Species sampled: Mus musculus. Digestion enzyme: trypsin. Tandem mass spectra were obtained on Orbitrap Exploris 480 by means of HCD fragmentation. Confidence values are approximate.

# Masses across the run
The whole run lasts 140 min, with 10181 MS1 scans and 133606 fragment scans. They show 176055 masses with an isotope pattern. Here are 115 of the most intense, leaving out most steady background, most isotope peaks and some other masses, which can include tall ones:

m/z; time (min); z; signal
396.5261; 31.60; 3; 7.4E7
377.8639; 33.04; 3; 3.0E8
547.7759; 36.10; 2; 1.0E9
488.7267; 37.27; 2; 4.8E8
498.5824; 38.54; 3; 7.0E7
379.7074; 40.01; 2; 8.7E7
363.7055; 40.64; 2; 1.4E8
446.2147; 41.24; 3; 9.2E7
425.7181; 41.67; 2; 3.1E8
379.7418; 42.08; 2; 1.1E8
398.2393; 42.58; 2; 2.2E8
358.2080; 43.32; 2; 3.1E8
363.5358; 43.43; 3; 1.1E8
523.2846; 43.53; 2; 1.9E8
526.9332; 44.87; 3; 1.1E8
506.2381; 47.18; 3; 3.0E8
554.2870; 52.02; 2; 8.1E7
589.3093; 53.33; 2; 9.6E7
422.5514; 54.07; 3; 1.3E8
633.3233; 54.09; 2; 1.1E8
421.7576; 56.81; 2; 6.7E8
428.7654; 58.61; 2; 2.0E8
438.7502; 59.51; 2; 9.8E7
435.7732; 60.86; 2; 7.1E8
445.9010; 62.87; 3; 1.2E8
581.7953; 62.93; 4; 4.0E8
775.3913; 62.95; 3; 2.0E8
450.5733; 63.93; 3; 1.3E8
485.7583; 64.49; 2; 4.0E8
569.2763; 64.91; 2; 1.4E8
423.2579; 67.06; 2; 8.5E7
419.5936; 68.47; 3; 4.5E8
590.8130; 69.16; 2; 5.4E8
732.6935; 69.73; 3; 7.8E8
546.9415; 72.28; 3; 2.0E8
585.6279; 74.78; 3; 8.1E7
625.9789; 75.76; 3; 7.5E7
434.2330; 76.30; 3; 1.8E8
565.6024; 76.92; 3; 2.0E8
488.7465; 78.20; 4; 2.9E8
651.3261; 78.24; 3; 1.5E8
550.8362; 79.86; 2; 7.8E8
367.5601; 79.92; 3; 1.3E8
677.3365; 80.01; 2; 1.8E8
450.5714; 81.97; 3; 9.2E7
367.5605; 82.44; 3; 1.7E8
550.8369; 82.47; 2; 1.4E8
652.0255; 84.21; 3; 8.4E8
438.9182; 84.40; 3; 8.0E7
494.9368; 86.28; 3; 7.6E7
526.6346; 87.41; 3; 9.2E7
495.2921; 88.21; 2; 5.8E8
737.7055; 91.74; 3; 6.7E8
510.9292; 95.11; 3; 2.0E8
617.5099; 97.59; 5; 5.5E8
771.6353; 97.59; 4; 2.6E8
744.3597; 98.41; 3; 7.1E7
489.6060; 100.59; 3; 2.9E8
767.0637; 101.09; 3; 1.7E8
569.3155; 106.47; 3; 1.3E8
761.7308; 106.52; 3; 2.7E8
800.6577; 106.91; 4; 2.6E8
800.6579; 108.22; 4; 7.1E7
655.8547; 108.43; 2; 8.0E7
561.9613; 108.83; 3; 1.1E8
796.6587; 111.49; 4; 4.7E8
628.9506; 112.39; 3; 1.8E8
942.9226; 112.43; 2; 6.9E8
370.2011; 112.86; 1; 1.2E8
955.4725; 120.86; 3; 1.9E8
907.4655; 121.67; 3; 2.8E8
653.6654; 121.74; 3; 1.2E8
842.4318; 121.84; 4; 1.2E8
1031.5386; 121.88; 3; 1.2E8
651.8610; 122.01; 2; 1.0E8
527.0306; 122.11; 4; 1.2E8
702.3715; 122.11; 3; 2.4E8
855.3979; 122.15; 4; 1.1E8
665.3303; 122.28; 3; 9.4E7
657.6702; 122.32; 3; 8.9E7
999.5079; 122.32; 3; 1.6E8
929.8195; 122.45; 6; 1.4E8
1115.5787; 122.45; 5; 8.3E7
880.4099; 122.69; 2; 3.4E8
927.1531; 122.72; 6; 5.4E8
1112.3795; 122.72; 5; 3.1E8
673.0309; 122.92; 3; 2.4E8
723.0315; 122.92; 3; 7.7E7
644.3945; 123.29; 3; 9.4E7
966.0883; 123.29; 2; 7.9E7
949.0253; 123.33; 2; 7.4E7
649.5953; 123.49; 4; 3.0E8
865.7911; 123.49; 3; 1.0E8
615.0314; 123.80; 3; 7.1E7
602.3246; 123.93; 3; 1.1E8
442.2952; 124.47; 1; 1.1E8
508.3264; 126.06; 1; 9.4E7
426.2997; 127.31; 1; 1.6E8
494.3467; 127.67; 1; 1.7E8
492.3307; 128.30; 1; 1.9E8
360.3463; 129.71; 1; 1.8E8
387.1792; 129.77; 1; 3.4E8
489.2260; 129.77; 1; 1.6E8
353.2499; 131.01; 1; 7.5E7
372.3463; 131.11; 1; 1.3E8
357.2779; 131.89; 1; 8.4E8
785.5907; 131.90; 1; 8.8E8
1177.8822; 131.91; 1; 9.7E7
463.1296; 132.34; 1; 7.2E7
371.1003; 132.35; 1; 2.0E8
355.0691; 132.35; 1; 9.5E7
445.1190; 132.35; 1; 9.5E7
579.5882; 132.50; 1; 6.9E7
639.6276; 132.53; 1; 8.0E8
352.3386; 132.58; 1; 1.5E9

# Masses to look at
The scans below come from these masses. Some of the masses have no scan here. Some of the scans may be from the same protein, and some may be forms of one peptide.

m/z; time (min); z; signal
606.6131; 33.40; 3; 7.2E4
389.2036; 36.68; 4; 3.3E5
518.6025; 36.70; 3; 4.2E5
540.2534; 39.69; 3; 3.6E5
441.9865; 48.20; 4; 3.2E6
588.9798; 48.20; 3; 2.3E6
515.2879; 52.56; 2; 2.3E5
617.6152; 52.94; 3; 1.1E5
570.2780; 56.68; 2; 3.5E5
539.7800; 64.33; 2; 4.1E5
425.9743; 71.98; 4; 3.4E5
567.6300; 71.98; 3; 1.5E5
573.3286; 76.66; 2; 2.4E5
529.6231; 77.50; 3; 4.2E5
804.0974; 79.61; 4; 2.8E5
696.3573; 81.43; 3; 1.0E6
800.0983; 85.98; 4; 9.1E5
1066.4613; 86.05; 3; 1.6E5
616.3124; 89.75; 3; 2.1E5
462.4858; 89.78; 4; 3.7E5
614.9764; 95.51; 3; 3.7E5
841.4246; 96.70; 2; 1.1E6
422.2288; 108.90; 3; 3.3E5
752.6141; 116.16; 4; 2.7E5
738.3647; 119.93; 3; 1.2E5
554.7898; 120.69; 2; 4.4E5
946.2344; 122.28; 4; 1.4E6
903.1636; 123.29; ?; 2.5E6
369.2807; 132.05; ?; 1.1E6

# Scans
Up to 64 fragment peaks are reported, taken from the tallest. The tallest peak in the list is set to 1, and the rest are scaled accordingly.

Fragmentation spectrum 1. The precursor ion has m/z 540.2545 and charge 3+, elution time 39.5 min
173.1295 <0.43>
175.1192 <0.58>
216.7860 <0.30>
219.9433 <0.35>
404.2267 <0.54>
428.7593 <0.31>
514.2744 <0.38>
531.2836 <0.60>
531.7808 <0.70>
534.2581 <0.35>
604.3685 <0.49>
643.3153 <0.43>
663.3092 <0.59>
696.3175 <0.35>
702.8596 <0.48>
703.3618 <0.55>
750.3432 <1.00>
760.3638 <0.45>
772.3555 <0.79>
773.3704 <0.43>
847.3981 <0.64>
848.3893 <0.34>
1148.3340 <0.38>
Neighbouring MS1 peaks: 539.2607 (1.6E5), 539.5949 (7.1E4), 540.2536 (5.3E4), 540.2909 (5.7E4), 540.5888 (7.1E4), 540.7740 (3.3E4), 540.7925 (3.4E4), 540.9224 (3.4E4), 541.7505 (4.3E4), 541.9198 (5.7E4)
Top candidate: KGAAWEEPSSGN(deam)GTAR (highly likely)
From: Protein RCC2 (Rcc2, Q8BK67)
Peak labels:
| m/z | ion |
|---|---|
| 175.1192 | y1 |
| 404.2267 | y4 |
| 514.2744 | b5 |
| 534.2581 | precursor-18^3 |
| 643.3153 | b6 |
| 663.3092 | y7 |
| 750.3432 | y8 |
| 772.3555 | b7 |
| 847.3981 | y9 |

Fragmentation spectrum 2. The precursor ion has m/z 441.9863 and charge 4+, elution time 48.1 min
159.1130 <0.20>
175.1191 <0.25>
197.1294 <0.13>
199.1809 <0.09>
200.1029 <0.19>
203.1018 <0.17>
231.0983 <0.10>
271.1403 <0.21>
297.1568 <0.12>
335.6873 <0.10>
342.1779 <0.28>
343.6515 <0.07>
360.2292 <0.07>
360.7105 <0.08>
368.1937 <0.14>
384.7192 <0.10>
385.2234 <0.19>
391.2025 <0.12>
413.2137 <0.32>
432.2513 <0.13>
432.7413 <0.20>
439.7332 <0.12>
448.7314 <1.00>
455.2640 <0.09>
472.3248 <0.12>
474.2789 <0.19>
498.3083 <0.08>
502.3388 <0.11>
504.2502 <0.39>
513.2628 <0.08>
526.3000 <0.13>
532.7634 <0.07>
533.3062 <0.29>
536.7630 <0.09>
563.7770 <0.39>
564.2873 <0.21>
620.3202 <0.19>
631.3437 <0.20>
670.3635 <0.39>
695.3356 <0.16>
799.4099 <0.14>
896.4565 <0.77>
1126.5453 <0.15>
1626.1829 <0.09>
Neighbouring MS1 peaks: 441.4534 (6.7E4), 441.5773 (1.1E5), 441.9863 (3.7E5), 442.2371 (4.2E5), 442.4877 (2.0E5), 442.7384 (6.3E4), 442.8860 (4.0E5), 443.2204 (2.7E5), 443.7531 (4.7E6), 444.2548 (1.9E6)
Top candidate: AAGAAAIITEPEHTKER (almost certain)
From: Protein RCC2 (Rcc2, Q8BK67)
Peak labels:
| m/z | ion |
|---|---|
| 175.1191 | y1 |
| 200.1029 | b3 |
| 203.1018 | int(TE-28) |
| 231.0983 | int(TE) |
| 271.1403 | b4 |
| 335.6873 | y5^2 |
| 342.1779 | b5 |
| 391.2025 | y6-18^2 |
| 413.2137 | b6 |
| 432.2513 | y3 |
| 439.7332 | y7-18^2 |
| 448.7314 | y7^2 |
| 504.2502 | y8-18^2 |
| 513.2628 | y8^2 |
| 526.3000 | b7 |
| 533.3062 | y4 |
| 563.7770 | y9^2 |
| 620.3202 | y10^2 |
| 670.3635 | y5 |
| 799.4099 | y6 |
| 896.4565 | y7 |
| 1126.5453 | y9 |

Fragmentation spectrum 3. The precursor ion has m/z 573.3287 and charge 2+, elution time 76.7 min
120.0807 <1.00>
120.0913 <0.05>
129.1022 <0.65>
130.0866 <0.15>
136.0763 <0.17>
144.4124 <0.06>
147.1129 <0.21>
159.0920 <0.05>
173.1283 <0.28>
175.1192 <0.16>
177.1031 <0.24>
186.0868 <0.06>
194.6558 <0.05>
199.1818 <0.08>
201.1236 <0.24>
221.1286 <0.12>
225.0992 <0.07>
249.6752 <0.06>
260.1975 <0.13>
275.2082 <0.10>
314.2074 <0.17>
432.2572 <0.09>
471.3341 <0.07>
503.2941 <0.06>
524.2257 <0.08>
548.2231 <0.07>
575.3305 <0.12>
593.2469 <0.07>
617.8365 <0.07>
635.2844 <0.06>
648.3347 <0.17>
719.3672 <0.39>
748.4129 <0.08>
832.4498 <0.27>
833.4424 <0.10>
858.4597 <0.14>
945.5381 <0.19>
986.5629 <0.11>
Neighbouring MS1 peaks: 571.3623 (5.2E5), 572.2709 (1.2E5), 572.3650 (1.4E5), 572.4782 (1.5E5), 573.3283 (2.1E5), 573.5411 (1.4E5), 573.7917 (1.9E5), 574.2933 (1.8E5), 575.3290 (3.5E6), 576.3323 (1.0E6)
Top candidate: SILLATDVASR (almost certain)
From: Probable ATP-dependent RNA helicase DDX47 (Ddx47, Q9CWX9)
Peak labels:
| m/z | ion |
|---|---|
| 173.1283 | a2 |
| 175.1192 | y1 |
| 201.1236 | b2 |
| 314.2074 | b3 |
| 432.2572 | y4 |
| 648.3347 | y6 |
| 719.3672 | y7 |
| 832.4498 | y8 |
| 945.5381 | y9 |

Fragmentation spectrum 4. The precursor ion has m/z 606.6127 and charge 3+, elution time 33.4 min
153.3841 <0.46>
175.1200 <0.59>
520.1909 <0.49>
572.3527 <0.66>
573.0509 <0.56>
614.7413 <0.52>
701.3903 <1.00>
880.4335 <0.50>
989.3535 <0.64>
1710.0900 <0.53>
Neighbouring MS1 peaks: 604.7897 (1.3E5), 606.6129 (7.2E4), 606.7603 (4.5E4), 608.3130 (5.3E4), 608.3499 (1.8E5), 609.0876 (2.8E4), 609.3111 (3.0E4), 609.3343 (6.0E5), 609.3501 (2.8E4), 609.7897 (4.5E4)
Top candidate: REDAGDDDDKEGAIGVR (highly likely)
From: Probable ATP-dependent RNA helicase DDX47 (Ddx47, Q9CWX9)
Peak labels:
| m/z | ion |
|---|---|
| 175.1200 | y1 |
| 572.3527 | y6 |
| 614.7413 | b11-18^2 |
| 701.3903 | y7 |
| 989.3535 | b9 |

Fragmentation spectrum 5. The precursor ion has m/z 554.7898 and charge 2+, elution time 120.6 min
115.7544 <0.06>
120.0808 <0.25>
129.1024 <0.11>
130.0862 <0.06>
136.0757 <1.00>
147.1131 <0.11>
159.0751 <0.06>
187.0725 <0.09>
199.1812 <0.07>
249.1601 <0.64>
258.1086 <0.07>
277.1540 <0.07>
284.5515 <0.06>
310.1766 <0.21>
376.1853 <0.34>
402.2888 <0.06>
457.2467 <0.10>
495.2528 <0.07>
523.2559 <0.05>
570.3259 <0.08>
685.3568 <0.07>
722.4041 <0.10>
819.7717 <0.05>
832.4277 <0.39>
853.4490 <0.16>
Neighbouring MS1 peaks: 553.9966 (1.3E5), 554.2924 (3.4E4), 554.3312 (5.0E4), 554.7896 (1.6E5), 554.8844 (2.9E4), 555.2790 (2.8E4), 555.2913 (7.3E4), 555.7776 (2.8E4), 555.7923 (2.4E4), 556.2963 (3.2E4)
Top candidate: YIFDLFYK (almost certain)
From: Protein BUD31 homolog (Bud31, Q6PGH1)
Peak labels:
| m/z | ion |
|---|---|
| 120.0808 | imm. F |
| 129.1024 | y1-18 |
| 130.0862 | y1-17 |
| 136.0757 | imm. Y |
| 147.1131 | y1 |
| 249.1601 | a2 |
| 277.1540 | b2 |
| 310.1766 | y2 |
| 376.1853 | int(IFD) |
| 457.2467 | y3 |
| 523.2559 | int(FDLF) |
| 570.3259 | y4 |
| 685.3568 | y5 |
| 832.4277 | y6 |

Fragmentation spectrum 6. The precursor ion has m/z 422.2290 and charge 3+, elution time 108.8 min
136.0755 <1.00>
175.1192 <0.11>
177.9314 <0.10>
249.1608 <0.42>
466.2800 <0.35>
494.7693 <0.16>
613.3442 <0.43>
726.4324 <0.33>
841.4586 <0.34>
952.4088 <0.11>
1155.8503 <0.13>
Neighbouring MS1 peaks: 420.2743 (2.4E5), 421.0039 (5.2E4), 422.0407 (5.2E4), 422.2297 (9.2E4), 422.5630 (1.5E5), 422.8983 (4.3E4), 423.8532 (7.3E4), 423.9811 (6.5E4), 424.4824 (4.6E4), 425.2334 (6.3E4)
Relative to scan 5, this peptide measures about 156.10 Da heavier. Moved by the same mass: scan 5's y2 to 466.2800 (y3 here), y3 to 613.3442 (y4 here), y4 to 726.4324 (y5 here), y5 to 841.4586 (y6 here).
Top candidate: YIFDLFYKR (almost certain)
From: Protein BUD31 homolog (Bud31, Q6PGH1)
Peak labels:
| m/z | ion |
|---|---|
| 136.0755 | imm. Y |
| 175.1192 | y1 |
| 249.1608 | a2 |
| 466.2800 | y3 |
| 494.7693 | y7^2 |
| 613.3442 | y4 |
| 726.4324 | y5 |
| 841.4586 | y6 |

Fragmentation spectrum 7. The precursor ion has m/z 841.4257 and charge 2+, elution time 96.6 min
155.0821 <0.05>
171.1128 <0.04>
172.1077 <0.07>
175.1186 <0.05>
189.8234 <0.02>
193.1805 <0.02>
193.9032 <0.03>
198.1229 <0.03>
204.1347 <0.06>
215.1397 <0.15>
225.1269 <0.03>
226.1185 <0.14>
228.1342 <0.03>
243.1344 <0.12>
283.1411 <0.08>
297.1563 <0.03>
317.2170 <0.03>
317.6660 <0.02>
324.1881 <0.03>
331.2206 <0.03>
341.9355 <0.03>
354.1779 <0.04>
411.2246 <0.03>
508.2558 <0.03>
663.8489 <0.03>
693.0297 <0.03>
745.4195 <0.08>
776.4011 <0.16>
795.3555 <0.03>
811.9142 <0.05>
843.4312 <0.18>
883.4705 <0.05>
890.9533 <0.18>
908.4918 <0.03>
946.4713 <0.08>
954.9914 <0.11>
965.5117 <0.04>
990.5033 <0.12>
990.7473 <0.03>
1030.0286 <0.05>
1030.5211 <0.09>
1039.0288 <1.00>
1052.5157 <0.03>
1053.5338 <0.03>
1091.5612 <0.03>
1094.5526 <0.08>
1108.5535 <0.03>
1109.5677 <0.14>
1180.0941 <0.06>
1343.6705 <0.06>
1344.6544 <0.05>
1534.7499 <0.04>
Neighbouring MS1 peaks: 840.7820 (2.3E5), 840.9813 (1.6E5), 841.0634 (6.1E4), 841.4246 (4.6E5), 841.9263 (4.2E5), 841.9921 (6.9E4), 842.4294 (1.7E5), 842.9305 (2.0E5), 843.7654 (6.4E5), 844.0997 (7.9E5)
Top candidate: no peptide assigned

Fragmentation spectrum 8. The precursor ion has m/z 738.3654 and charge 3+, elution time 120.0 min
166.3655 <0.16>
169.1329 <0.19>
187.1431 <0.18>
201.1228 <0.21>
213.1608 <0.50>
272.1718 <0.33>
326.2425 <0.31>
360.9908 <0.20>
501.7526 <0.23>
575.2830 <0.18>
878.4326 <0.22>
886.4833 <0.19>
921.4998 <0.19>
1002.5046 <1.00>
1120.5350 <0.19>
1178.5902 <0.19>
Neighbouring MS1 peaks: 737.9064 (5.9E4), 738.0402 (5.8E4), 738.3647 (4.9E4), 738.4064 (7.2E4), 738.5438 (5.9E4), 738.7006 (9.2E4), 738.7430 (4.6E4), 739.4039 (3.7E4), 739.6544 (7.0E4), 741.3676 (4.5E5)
Top candidate: SLARM(ox)FLNDFLNDQNRDK (about even)
From: Hydroxymethylglutaryl-CoA synthase, cytoplasmic (Hmgcs1, Q8JZK9), if the peptide is right
Peak labels:
| m/z | ion |
|---|---|
| 201.1228 | b2 |
| 501.7526 | y8^2 |
| 575.2830 | y9^2 |
| 1002.5046 | y8 |

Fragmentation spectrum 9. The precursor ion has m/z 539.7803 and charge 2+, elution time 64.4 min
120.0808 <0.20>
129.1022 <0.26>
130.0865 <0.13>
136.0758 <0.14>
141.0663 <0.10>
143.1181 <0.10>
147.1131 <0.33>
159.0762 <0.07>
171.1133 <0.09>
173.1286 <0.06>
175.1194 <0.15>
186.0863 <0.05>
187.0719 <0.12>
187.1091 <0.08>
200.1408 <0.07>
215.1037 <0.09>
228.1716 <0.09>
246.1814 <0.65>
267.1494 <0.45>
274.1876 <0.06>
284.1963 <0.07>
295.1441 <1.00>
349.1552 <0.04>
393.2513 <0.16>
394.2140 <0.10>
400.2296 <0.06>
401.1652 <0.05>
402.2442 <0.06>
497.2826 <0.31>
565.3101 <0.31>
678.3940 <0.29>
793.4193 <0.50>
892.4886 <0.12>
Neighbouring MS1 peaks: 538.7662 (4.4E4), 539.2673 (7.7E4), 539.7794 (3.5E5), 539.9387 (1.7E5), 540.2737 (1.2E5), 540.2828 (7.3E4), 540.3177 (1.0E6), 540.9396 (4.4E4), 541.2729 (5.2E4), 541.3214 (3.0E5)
Top candidate: ADVDLYQVR (almost certain)
From: 26S proteasome non-ATPase regulatory subunit 9 (Psmd9, Q9CR00)
Peak labels:
| m/z | ion |
|---|---|
| 136.0758 | imm. Y |
| 159.0762 | a2 |
| 175.1194 | y1 |
| 187.0719 | b2 |
| 274.1876 | y2 |
| 401.1652 | b4 |
| 402.2442 | y3 |
| 565.3101 | y4 |
| 678.3940 | y5 |
| 793.4193 | y6 |
| 892.4886 | y7 |

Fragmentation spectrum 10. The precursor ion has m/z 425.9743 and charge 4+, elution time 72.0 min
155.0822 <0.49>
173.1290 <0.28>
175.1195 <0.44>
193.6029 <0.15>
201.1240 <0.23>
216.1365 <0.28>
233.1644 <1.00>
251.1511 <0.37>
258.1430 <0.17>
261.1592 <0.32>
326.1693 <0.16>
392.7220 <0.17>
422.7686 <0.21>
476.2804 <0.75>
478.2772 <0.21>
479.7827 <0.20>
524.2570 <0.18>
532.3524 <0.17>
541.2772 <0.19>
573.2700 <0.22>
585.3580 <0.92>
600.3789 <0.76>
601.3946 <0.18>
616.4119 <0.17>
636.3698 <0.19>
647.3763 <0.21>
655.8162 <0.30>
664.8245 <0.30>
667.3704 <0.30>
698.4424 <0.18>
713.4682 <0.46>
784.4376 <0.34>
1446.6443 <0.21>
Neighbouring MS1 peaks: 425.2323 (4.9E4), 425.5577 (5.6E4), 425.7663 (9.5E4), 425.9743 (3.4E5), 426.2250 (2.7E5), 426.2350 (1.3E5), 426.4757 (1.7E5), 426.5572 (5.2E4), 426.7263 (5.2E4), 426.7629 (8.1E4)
Top candidate: LFINNEWHDAVSKK (highly likely)
From: Aldehyde dehydrogenase X, mitochondrial (Aldh1b1, Q9CZS1)
Peak labels:
| m/z | ion |
|---|---|
| 233.1644 | a2 |
| 261.1592 | b2 |
| 392.7220 | y7^2 |
| 532.3524 | y5 |
| 541.2772 | y9-18^2 |
| 647.3763 | y6 |
| 655.8162 | y11-17^2 |
| 784.4376 | y7 |

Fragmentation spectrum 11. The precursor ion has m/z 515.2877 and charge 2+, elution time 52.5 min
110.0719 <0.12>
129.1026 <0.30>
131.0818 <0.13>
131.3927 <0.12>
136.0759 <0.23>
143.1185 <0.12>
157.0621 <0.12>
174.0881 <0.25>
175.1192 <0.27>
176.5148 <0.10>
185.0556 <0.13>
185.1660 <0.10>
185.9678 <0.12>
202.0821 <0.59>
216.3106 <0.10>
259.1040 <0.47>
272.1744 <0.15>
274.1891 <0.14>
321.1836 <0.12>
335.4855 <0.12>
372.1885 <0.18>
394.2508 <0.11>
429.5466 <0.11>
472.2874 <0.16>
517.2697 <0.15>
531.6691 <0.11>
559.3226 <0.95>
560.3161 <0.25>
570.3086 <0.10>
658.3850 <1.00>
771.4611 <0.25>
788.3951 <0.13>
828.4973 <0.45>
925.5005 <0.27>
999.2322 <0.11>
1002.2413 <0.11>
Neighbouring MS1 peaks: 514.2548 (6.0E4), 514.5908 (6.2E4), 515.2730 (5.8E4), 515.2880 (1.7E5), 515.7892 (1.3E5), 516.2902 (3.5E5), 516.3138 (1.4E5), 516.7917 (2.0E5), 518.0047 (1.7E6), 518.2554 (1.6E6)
Top candidate: NSGLVSVTPR (almost certain)
From: Nuclear pore complex protein Nup133 (Nup133, Q8R0G9)
Peak labels:
| m/z | ion |
|---|---|
| 174.0881 | a2 |
| 175.1192 | y1 |
| 185.0556 | b2-17 |
| 202.0821 | b2 |
| 259.1040 | b3 |
| 272.1744 | y2 |
| 321.1836 | y6-17^2 |
| 372.1885 | b4 |
| 472.2874 | y4 |
| 559.3226 | y5 |
| 658.3850 | y6 |
| 771.4611 | y7 |
| 828.4973 | y8 |

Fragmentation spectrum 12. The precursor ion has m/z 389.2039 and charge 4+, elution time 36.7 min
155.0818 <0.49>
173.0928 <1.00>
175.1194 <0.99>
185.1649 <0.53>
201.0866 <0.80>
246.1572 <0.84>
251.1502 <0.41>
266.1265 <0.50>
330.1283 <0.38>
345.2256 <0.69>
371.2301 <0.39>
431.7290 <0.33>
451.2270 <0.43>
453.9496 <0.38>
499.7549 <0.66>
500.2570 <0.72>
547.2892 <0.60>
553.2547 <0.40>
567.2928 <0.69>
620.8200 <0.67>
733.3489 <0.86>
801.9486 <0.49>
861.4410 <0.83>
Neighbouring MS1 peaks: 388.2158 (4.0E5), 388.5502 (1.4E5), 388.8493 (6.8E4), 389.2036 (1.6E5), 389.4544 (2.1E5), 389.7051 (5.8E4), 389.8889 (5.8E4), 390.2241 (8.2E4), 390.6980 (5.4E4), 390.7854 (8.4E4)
Top candidate: LAEELHKGESDVAR (almost certain)
From: MMS19 nucleotide excision repair protein homolog (Mms19, Q9D071)
Peak labels:
| m/z | ion |
|---|---|
| 173.0928 | int(AE-28) |
| 175.1194 | y1 |
| 201.0866 | int(AE) |
| 246.1572 | y2 |
| 251.1502 | int(LH) |
| 330.1283 | int(AEE) |
| 345.2256 | y3 |
| 499.7549 | y9^2 |
| 500.2570 | y9^2 13C |
| 547.2892 | y5 |
| 620.8200 | y11^2 |
| 733.3489 | y7 |
| 861.4410 | y8 |

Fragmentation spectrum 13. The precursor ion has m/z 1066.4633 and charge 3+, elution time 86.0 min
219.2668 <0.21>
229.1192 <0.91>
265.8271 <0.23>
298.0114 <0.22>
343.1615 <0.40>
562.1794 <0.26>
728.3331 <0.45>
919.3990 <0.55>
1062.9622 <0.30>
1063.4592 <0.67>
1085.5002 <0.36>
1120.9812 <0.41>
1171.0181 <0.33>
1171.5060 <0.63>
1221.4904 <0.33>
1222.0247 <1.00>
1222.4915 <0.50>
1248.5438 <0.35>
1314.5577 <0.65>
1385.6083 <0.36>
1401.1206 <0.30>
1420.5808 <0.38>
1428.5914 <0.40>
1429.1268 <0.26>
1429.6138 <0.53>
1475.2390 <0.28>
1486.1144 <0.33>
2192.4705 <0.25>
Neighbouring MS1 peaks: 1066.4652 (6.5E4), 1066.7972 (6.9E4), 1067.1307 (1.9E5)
Top candidate: VEIGGDGQTTDGTEPSHMHYELDENYFR (highly likely)
From: Galactocerebrosidase (Galc, P54818)
Peak labels:
| m/z | ion |
|---|---|
| 229.1192 | b2 |
| 343.1615 | int(IGGD) |
| 728.3331 | y5 |
| 919.3990 | y14^2 |
| 1062.9622 | y17^2 |
| 1063.4592 | y17^2 13C |
| 1085.5002 | y8 |
| 1171.0181 | y19^2 |
| 1248.5438 | y9 |
| 1385.6083 | y10 |
| 1428.5914 | y25^2 |
| 1429.6138 | b26-18^2 |

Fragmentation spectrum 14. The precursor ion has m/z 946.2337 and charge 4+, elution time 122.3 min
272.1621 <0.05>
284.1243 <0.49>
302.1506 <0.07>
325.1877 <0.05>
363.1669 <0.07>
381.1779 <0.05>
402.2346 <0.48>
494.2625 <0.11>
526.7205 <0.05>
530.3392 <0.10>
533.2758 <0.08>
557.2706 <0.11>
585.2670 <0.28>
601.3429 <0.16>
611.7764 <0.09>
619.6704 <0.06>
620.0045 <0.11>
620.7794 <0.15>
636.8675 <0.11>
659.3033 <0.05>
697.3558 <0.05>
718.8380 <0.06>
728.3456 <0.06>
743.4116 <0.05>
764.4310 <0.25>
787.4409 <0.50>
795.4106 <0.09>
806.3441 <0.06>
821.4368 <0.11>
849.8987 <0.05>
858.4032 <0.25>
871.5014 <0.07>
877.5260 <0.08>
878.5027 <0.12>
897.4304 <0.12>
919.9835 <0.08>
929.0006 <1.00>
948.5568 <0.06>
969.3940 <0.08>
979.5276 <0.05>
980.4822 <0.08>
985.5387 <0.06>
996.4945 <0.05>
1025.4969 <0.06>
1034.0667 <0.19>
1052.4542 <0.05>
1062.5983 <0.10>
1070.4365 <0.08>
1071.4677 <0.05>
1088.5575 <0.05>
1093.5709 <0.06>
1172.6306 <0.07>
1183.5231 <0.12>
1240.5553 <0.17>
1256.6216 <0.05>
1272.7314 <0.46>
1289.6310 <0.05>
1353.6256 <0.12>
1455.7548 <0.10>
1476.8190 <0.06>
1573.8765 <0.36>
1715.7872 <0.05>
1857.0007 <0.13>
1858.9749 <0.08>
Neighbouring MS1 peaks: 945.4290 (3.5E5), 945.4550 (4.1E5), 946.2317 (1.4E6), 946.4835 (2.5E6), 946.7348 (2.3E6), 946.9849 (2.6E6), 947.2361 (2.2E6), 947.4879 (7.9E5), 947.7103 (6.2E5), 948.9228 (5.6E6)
Top candidate: SQGEKEM(ox)YTLGITNFPIPGEPGFPLNAIYAKPASK (almost certain)
From: Actin-related protein 2/3 complex subunit 3 (Arpc3, Q9JM76)
Peak labels:
| m/z | ion |
|---|---|
| 272.1621 | int(TLG) |
| 284.1243 | int(PGE) |
| 302.1506 | int(PGF) |
| 325.1877 | int(PLN) |
| 363.1669 | int(TNF) |
| 381.1779 | int(PGEP) |
| 402.2346 | y4 |
| 494.2625 | int(PIPGE) |
| 526.7205 | b9-18^2 |
| 530.3392 | y5 |
| 585.2670 | int(PGEPGF) |
| 611.7764 | b11-18^2 |
| 619.6704 | y18^3 |
| 620.0045 | y18^3 13C |
| 620.7794 | b11^2 |
| 636.8675 | y12^2 |
| 659.3033 | b6 |
| 718.8380 | b13-18^2 |
| 764.4310 | y7 |
| 787.4409 | y15^2 |
| 806.3441 | b7 |
| 849.8987 | b15-17^2 |
| 858.4032 | b15^2 |
| 877.5260 | y8 |
| 919.9835 | y18-18^2 |
| 929.0006 | y18^2 |
| 948.5568 | y9 |
| 969.3940 | b8 |
| 985.5387 | y19^2 |
| 1034.0667 | y20^2 |
| 1052.4542 | b9-18 |
| 1062.5983 | y10 |
| 1070.4365 | b9 |
| 1183.5231 | b10 |
| 1240.5553 | b11 |
| 1272.7314 | y12 |
| 1289.6310 | b12-64 |
| 1353.6256 | b12 |
| 1476.8190 | y14 |
| 1573.8765 | y15 |
| 1715.7872 | b15 |
| 1857.0007 | y18 |

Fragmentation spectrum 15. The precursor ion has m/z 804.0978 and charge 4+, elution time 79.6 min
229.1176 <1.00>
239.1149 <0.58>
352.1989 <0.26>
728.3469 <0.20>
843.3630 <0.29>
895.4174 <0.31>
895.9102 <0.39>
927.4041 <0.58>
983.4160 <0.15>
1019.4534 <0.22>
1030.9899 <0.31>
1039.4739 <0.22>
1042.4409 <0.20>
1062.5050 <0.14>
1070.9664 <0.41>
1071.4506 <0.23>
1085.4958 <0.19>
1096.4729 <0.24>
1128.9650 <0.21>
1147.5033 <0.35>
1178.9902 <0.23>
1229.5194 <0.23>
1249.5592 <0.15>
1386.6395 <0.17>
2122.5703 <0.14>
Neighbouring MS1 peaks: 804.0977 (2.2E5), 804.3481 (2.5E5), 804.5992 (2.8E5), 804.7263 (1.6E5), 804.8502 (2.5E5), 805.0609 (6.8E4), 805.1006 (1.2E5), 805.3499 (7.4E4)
Against scan 13, this peptide measures about 15.99 Da heavier. Recurring here: that scan's b2, y5 and y8. Shifted by that mass, divided by the ion's charge: that scan's y14^2 to 927.4041, y17^2 to 1070.9664, y19^2 to 1178.9902.
Top candidate: VEIGGDGQTTDGTEPSHM(ox)HYELDENYFR (highly likely)
From: Galactocerebrosidase (Galc, P54818)
Peak labels:
| m/z | ion |
|---|---|
| 229.1176 | b2 |
| 728.3469 | y5 |
| 843.3630 | y6 |
| 927.4041 | y14^2 |
| 983.4160 | b19^2 |
| 1042.4409 | y16^2 |
| 1070.9664 | y17^2 |
| 1085.4958 | y8 |
| 1178.9902 | y19^2 |
| 1229.5194 | y20^2 |

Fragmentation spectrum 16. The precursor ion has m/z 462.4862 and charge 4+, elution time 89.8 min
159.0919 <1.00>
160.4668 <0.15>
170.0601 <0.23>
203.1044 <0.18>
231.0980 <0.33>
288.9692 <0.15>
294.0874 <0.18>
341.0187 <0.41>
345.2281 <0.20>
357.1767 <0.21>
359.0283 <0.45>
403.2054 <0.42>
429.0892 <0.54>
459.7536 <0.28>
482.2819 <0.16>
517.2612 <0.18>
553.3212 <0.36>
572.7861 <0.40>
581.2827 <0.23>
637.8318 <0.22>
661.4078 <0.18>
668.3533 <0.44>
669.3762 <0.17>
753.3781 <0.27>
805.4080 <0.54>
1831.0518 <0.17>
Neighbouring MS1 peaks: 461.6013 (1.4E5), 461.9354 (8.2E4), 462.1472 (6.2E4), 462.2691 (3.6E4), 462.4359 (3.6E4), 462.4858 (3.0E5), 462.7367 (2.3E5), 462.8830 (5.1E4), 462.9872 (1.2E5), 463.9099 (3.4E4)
Top candidate: GVWTELQDIHDAHGLR (almost certain)
From: Aftiphilin (Aftph, Q80WT5)
Peak labels:
| m/z | ion |
|---|---|
| 159.0919 | imm. W |
| 203.1044 | int(TE-28) |
| 231.0980 | int(TE) |
| 345.2281 | y3 |
| 357.1767 | int(LQD) |
| 403.2054 | y7^2 |
| 459.7536 | y8^2 |
| 482.2819 | y4 |
| 517.2612 | y9^2 |
| 553.3212 | y5 |
| 572.7861 | y10-17^2 |
| 581.2827 | y10^2 |
| 637.8318 | y11^2 |
| 668.3533 | y6 |
| 805.4080 | y7 |

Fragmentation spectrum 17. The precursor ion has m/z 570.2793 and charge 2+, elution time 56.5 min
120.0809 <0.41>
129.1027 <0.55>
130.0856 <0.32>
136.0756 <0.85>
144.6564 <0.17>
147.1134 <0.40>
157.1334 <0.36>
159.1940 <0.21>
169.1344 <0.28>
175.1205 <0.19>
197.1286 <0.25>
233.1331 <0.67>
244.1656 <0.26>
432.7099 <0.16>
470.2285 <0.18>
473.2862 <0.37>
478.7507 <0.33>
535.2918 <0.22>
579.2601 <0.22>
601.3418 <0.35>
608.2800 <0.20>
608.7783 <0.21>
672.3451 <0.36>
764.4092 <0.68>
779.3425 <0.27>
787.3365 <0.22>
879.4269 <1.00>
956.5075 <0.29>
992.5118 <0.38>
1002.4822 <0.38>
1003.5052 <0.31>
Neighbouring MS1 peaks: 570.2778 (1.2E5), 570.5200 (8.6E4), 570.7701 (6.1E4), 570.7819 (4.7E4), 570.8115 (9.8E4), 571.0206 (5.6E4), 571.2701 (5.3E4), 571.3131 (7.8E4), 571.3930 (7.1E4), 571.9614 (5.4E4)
Top candidate: M(ox)LDYQGLQR (almost certain)
From: Galactocerebrosidase (Galc, P54818)
Peak labels:
| m/z | ion |
|---|---|
| 136.0756 | imm. Y |
| 175.1205 | y1 |
| 197.1286 | b2-64 |
| 233.1331 | a2 |
| 473.2862 | y4 |
| 601.3418 | y5 |
| 764.4092 | y6 |
| 879.4269 | y7 |
| 992.5118 | y8 |

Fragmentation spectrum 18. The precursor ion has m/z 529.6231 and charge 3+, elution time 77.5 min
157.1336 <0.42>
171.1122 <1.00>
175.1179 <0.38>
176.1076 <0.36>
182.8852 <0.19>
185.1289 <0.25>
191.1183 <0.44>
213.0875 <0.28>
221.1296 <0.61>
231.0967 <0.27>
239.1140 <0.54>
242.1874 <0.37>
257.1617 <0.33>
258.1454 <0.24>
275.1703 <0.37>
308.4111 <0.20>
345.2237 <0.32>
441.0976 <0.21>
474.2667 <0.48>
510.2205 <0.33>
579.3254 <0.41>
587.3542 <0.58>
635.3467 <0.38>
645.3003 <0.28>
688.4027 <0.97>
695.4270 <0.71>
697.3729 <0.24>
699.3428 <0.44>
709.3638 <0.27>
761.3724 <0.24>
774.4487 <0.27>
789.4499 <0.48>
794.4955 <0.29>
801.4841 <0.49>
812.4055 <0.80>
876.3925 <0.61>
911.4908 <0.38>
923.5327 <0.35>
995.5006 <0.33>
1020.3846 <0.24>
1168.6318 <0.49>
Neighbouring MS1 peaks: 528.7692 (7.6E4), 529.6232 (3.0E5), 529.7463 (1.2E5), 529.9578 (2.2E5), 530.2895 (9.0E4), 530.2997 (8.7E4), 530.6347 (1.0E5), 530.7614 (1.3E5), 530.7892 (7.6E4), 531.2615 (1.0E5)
Top candidate: VAFTGSTEVGHLIQK (almost certain)
From: Aldehyde dehydrogenase X, mitochondrial (Aldh1b1, Q9CZS1)
Peak labels:
| m/z | ion |
|---|---|
| 171.1122 | b2 |
| 257.1617 | y2-18 |
| 258.1454 | y2-17 |
| 275.1703 | y2 |
| 635.3467 | y12^2 |
| 695.4270 | y6 |
| 794.4955 | y7 |
| 923.5327 | y8 |
| 1168.6318 | y11 |
Another precursor seems to contribute: EELTLEGIR/2 at m/z 530.29, with y1 175.1179, y3 345.2237, y4 474.2667, y5 587.3542, y6 688.4027, y7 801.4841

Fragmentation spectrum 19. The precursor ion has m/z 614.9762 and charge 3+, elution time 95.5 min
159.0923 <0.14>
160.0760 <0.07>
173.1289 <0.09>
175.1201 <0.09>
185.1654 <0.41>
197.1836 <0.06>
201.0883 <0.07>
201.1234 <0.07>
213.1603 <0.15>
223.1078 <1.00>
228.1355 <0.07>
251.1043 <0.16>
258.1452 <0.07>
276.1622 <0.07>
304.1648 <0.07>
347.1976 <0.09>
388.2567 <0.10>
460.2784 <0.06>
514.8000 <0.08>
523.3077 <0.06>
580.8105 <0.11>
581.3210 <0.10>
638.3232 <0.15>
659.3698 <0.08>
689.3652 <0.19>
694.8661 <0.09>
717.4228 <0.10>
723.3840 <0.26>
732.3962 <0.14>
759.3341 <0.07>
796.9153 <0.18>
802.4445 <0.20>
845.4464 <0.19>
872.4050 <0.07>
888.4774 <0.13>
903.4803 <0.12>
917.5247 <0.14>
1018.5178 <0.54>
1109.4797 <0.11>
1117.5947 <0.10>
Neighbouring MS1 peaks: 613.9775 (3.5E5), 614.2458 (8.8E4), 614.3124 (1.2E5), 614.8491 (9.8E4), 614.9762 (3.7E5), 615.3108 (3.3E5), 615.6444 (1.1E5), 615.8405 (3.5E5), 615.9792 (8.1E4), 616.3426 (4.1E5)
Top candidate: SYFGLDDQSIKEIAEK (almost certain)
From: Interferon gamma inducible protein 47 (Ifi47, Q99M59)
Peak labels:
| m/z | ion |
|---|---|
| 173.1289 | int(SI-28) |
| 201.0883 | int(AE) |
| 201.1234 | int(SI) |
| 223.1078 | a2 |
| 251.1043 | b2 |
| 258.1452 | y2-18 |
| 347.1976 | y3 |
| 460.2784 | y4 |
| 523.3077 | y9^2 |
| 580.8105 | y10^2 |
| 638.3232 | y11^2 |
| 694.8661 | y12^2 |
| 717.4228 | y6 |
| 723.3840 | y13^2 |
| 796.9153 | y14^2 |
| 917.5247 | y8 |
| 1109.4797 | b10-17 |

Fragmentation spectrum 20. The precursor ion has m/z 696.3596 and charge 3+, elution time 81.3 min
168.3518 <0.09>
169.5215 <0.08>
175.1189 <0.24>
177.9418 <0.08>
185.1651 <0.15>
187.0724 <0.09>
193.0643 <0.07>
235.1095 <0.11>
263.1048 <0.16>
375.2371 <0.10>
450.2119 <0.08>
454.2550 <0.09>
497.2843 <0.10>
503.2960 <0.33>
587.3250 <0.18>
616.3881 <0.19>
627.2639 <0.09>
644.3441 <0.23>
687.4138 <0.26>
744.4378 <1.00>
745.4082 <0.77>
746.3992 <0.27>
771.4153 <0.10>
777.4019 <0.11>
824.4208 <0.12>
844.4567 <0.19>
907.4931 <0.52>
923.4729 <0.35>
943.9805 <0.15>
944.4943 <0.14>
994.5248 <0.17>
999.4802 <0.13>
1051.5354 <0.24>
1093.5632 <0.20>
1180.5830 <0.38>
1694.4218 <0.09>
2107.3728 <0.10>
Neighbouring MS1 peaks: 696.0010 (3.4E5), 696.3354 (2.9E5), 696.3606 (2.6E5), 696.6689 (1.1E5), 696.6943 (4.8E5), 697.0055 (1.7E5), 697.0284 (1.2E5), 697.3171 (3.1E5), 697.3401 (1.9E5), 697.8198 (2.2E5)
Top candidate: VLFHPNSGAAGEYGALQTVR (almost certain)
From: Arylsulfatase G (Arsg, Q3TYD4)
Peak labels:
| m/z | ion |
|---|---|
| 175.1189 | y1 |
| 185.1651 | a2 |
| 187.0724 | int(GE) |
| 375.2371 | y3 |
| 454.2550 | y8^2 |
| 497.2843 | b4 |
| 503.2960 | y4 |
| 616.3881 | y5 |
| 687.4138 | y6 |
| 744.4378 | y7 |
| 777.4019 | b7-18 |
| 907.4931 | y8 |
| 923.4729 | b9 |
| 994.5248 | b10 |
| 1051.5354 | b11 |
| 1093.5632 | y10 |
| 1180.5830 | b12 |

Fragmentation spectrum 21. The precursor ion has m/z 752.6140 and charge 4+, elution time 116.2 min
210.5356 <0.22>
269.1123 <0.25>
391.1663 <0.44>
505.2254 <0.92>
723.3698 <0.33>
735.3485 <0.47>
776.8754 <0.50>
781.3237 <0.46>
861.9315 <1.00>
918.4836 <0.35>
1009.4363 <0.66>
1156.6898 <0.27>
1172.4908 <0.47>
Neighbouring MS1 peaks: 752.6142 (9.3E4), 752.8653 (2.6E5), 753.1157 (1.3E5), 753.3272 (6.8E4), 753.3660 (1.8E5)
Top candidate: HYHDLDIDYIGIWNERPFDANYIK (highly likely)
From: Galactocerebrosidase (Galc, P54818)
Peak labels:
| m/z | ion |
|---|---|
| 391.1663 | b6^2 |
| 505.2254 | b8^2 |
| 723.3698 | y6 |
| 776.8754 | y12^2 |
| 781.3237 | b6 |
| 861.9315 | y14^2 |
| 918.4836 | y15^2 |
| 1009.4363 | b8 |
| 1172.4908 | b9 |

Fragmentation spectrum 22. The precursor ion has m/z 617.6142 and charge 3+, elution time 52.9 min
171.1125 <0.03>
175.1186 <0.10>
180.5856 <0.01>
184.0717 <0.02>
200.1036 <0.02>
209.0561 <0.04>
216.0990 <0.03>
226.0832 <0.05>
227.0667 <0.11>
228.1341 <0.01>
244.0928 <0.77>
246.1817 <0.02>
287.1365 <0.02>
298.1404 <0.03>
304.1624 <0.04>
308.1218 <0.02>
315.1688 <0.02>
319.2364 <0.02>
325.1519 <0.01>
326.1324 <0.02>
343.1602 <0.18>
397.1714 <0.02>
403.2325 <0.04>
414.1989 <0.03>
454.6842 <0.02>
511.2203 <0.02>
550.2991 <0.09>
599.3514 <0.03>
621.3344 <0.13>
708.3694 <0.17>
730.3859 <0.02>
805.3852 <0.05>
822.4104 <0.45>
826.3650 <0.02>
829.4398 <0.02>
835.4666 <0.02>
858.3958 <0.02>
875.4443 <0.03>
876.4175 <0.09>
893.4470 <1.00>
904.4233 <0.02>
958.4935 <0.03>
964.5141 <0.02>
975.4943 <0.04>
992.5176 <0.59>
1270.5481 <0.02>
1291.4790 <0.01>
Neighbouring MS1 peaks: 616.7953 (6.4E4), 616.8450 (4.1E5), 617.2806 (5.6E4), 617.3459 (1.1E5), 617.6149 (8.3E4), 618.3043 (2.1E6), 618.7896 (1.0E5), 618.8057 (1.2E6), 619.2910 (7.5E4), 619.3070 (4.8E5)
Top candidate: no peptide assigned
Several fragments fit a peptide of similar m/z: DQVANSAFVER/2 at m/z 618.30, with y1 175.1186, b2 244.0928, y2 304.1624, b3 343.1602, y3 403.2325, b4 414.1989, y4 550.2991, y5 621.3344, y6 708.3694, y7 822.4104, y8 893.4470, y9 992.5176

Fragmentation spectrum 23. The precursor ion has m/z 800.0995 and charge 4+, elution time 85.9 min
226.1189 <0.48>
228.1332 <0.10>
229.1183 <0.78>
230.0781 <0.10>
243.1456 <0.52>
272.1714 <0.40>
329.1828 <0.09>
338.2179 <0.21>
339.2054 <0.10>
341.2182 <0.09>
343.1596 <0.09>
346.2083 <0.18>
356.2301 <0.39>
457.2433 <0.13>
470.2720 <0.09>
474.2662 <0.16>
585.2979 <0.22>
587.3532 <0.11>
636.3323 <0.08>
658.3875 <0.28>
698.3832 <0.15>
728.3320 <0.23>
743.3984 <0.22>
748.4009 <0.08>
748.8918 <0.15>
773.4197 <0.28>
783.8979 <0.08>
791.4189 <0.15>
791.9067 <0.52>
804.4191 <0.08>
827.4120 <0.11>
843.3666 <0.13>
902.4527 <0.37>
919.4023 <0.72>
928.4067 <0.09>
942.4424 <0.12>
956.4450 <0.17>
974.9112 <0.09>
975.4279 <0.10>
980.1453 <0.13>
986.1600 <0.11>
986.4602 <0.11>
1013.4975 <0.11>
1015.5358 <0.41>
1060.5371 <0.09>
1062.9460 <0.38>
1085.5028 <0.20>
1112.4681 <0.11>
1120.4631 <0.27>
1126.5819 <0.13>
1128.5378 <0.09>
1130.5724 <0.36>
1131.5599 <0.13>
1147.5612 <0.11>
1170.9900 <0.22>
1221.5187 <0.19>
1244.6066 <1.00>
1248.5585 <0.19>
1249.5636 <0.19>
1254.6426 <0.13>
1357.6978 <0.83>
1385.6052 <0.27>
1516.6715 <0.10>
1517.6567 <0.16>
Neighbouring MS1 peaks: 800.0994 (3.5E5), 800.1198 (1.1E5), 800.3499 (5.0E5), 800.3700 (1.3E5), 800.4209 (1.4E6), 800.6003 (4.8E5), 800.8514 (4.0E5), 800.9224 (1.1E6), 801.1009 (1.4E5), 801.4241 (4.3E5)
The same neutral mass as scan 13, in a different charge state and at about the same time. Recurring here: scan 13's b2, y5, y8, y9, y10, y14^2 and y17^2.
Top candidate: VEIGGDGQTTDGTEPSHMHYELDENYFR (highly likely)
From: Galactocerebrosidase (Galc, P54818)
Peak labels:
| m/z | ion |
|---|---|
| 228.1332 | int(IGG) |
| 229.1183 | b2 |
| 230.0781 | int(GGD) |
| 343.1596 | int(IGGD) |
| 728.3320 | y5 |
| 843.3666 | y6 |
| 919.4023 | y14^2 |
| 956.4450 | y7 |
| 974.9112 | y15-18^2 |
| 975.4279 | b19^2 |
| 1062.9460 | y17^2 |
| 1085.5028 | y8 |
| 1112.4681 | b12-18 |
| 1120.4631 | y18^2 |
| 1170.9900 | y19^2 |
| 1221.5187 | y20^2 |
| 1248.5585 | y9 |
| 1249.5636 | y9 13C |
| 1385.6052 | y10 |
| 1516.6715 | y11 |
Another precursor seems to contribute: NKLNDLEDALQQAK/2 at m/z 800.42, with b2 243.1456, y3 346.2083, b3 356.2301, b4 470.2720, y4 474.2662, b5 585.2979, y5 587.3532, y6 658.3875, b6 698.3832, y7 773.4197, y8 902.4527, y9 1015.5358, y10 1130.5724, y11 1244.6066, y12 1357.6978

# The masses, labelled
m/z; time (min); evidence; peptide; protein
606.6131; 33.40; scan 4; REDAGDDDDKEGAIGVR; Ddx47
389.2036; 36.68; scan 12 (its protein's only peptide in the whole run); LAEELHKGESDVAR; Mms19 (rests on one peptide)
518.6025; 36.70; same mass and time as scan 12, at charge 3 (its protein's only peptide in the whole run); LAEELHKGESDVAR; Mms19 (rests on one peptide)
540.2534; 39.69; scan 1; KGAAWEEPSSGN(deam)GTAR; Rcc2
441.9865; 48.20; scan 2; AAGAAAIITEPEHTKER; Rcc2
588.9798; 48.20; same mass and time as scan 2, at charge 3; AAGAAAIITEPEHTKER; Rcc2
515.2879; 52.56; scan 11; NSGLVSVTPR; Nup133
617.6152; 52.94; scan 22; unknown; -
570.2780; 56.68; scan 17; M(ox)LDYQGLQR; Galc
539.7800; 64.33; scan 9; ADVDLYQVR; Psmd9
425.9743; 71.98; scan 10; LFINNEWHDAVSKK; Aldh1b1
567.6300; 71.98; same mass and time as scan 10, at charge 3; LFINNEWHDAVSKK; Aldh1b1
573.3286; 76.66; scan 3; SILLATDVASR; Ddx47
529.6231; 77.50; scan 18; VAFTGSTEVGHLIQK; Aldh1b1
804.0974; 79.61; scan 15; VEIGGDGQTTDGTEPSHM(ox)HYELDENYFR; Galc
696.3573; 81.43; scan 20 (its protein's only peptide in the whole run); VLFHPNSGAAGEYGALQTVR; Arsg (rests on one peptide)
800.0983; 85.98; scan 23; VEIGGDGQTTDGTEPSHMHYELDENYFR; Galc
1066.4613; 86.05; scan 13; VEIGGDGQTTDGTEPSHMHYELDENYFR; Galc
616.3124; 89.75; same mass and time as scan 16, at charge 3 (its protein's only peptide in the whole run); GVWTELQDIHDAHGLR; Aftph (rests on one peptide)
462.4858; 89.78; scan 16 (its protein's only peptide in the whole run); GVWTELQDIHDAHGLR; Aftph (rests on one peptide)
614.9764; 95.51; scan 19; SYFGLDDQSIKEIAEK; Ifi47
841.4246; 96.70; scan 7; unknown; -
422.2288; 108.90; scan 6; YIFDLFYKR; Bud31
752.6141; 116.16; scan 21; HYHDLDIDYIGIWNERPFDANYIK; Galc
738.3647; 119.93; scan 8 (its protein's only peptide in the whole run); SLARM(ox)FLNDFLNDQNRDK (uncertain); Hmgcs1, if the peptide is right (rests on one peptide)
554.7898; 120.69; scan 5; YIFDLFYK; Bud31
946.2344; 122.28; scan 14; SQGEKEM(ox)YTLGITNFPIPGEPGFPLNAIYAKPASK; Arpc3
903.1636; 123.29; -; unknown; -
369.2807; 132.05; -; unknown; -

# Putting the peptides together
- Scans 1 and 2: 2 peptides of Protein RCC2 (Rcc2, Q8BK67). These scans cover residues 5-20 and 76-92 of its 520 residues.
- Scans 3 and 4: 2 peptides of Probable ATP-dependent RNA helicase DDX47 (Ddx47, Q9CWX9). These scans cover residues 315-325 and 425-441 of its 455 residues.
- Scans 5 and 6: 2 peptides of Protein BUD31 homolog (Bud31, Q6PGH1). These scans cover residues 59-67 of its 144 residues.
- Scans 10 and 18: 2 peptides of Aldehyde dehydrogenase X, mitochondrial (Aldh1b1, Q9CZS1). These scans cover residues 41-54 and 260-274 of its 519 residues.
- Scans 13, 15, 17, 21 and 23: 3 peptides of Galactocerebrosidase (Galc, P54818). These scans cover residues 100-127, 184-207 and 212-220 of its 684 residues.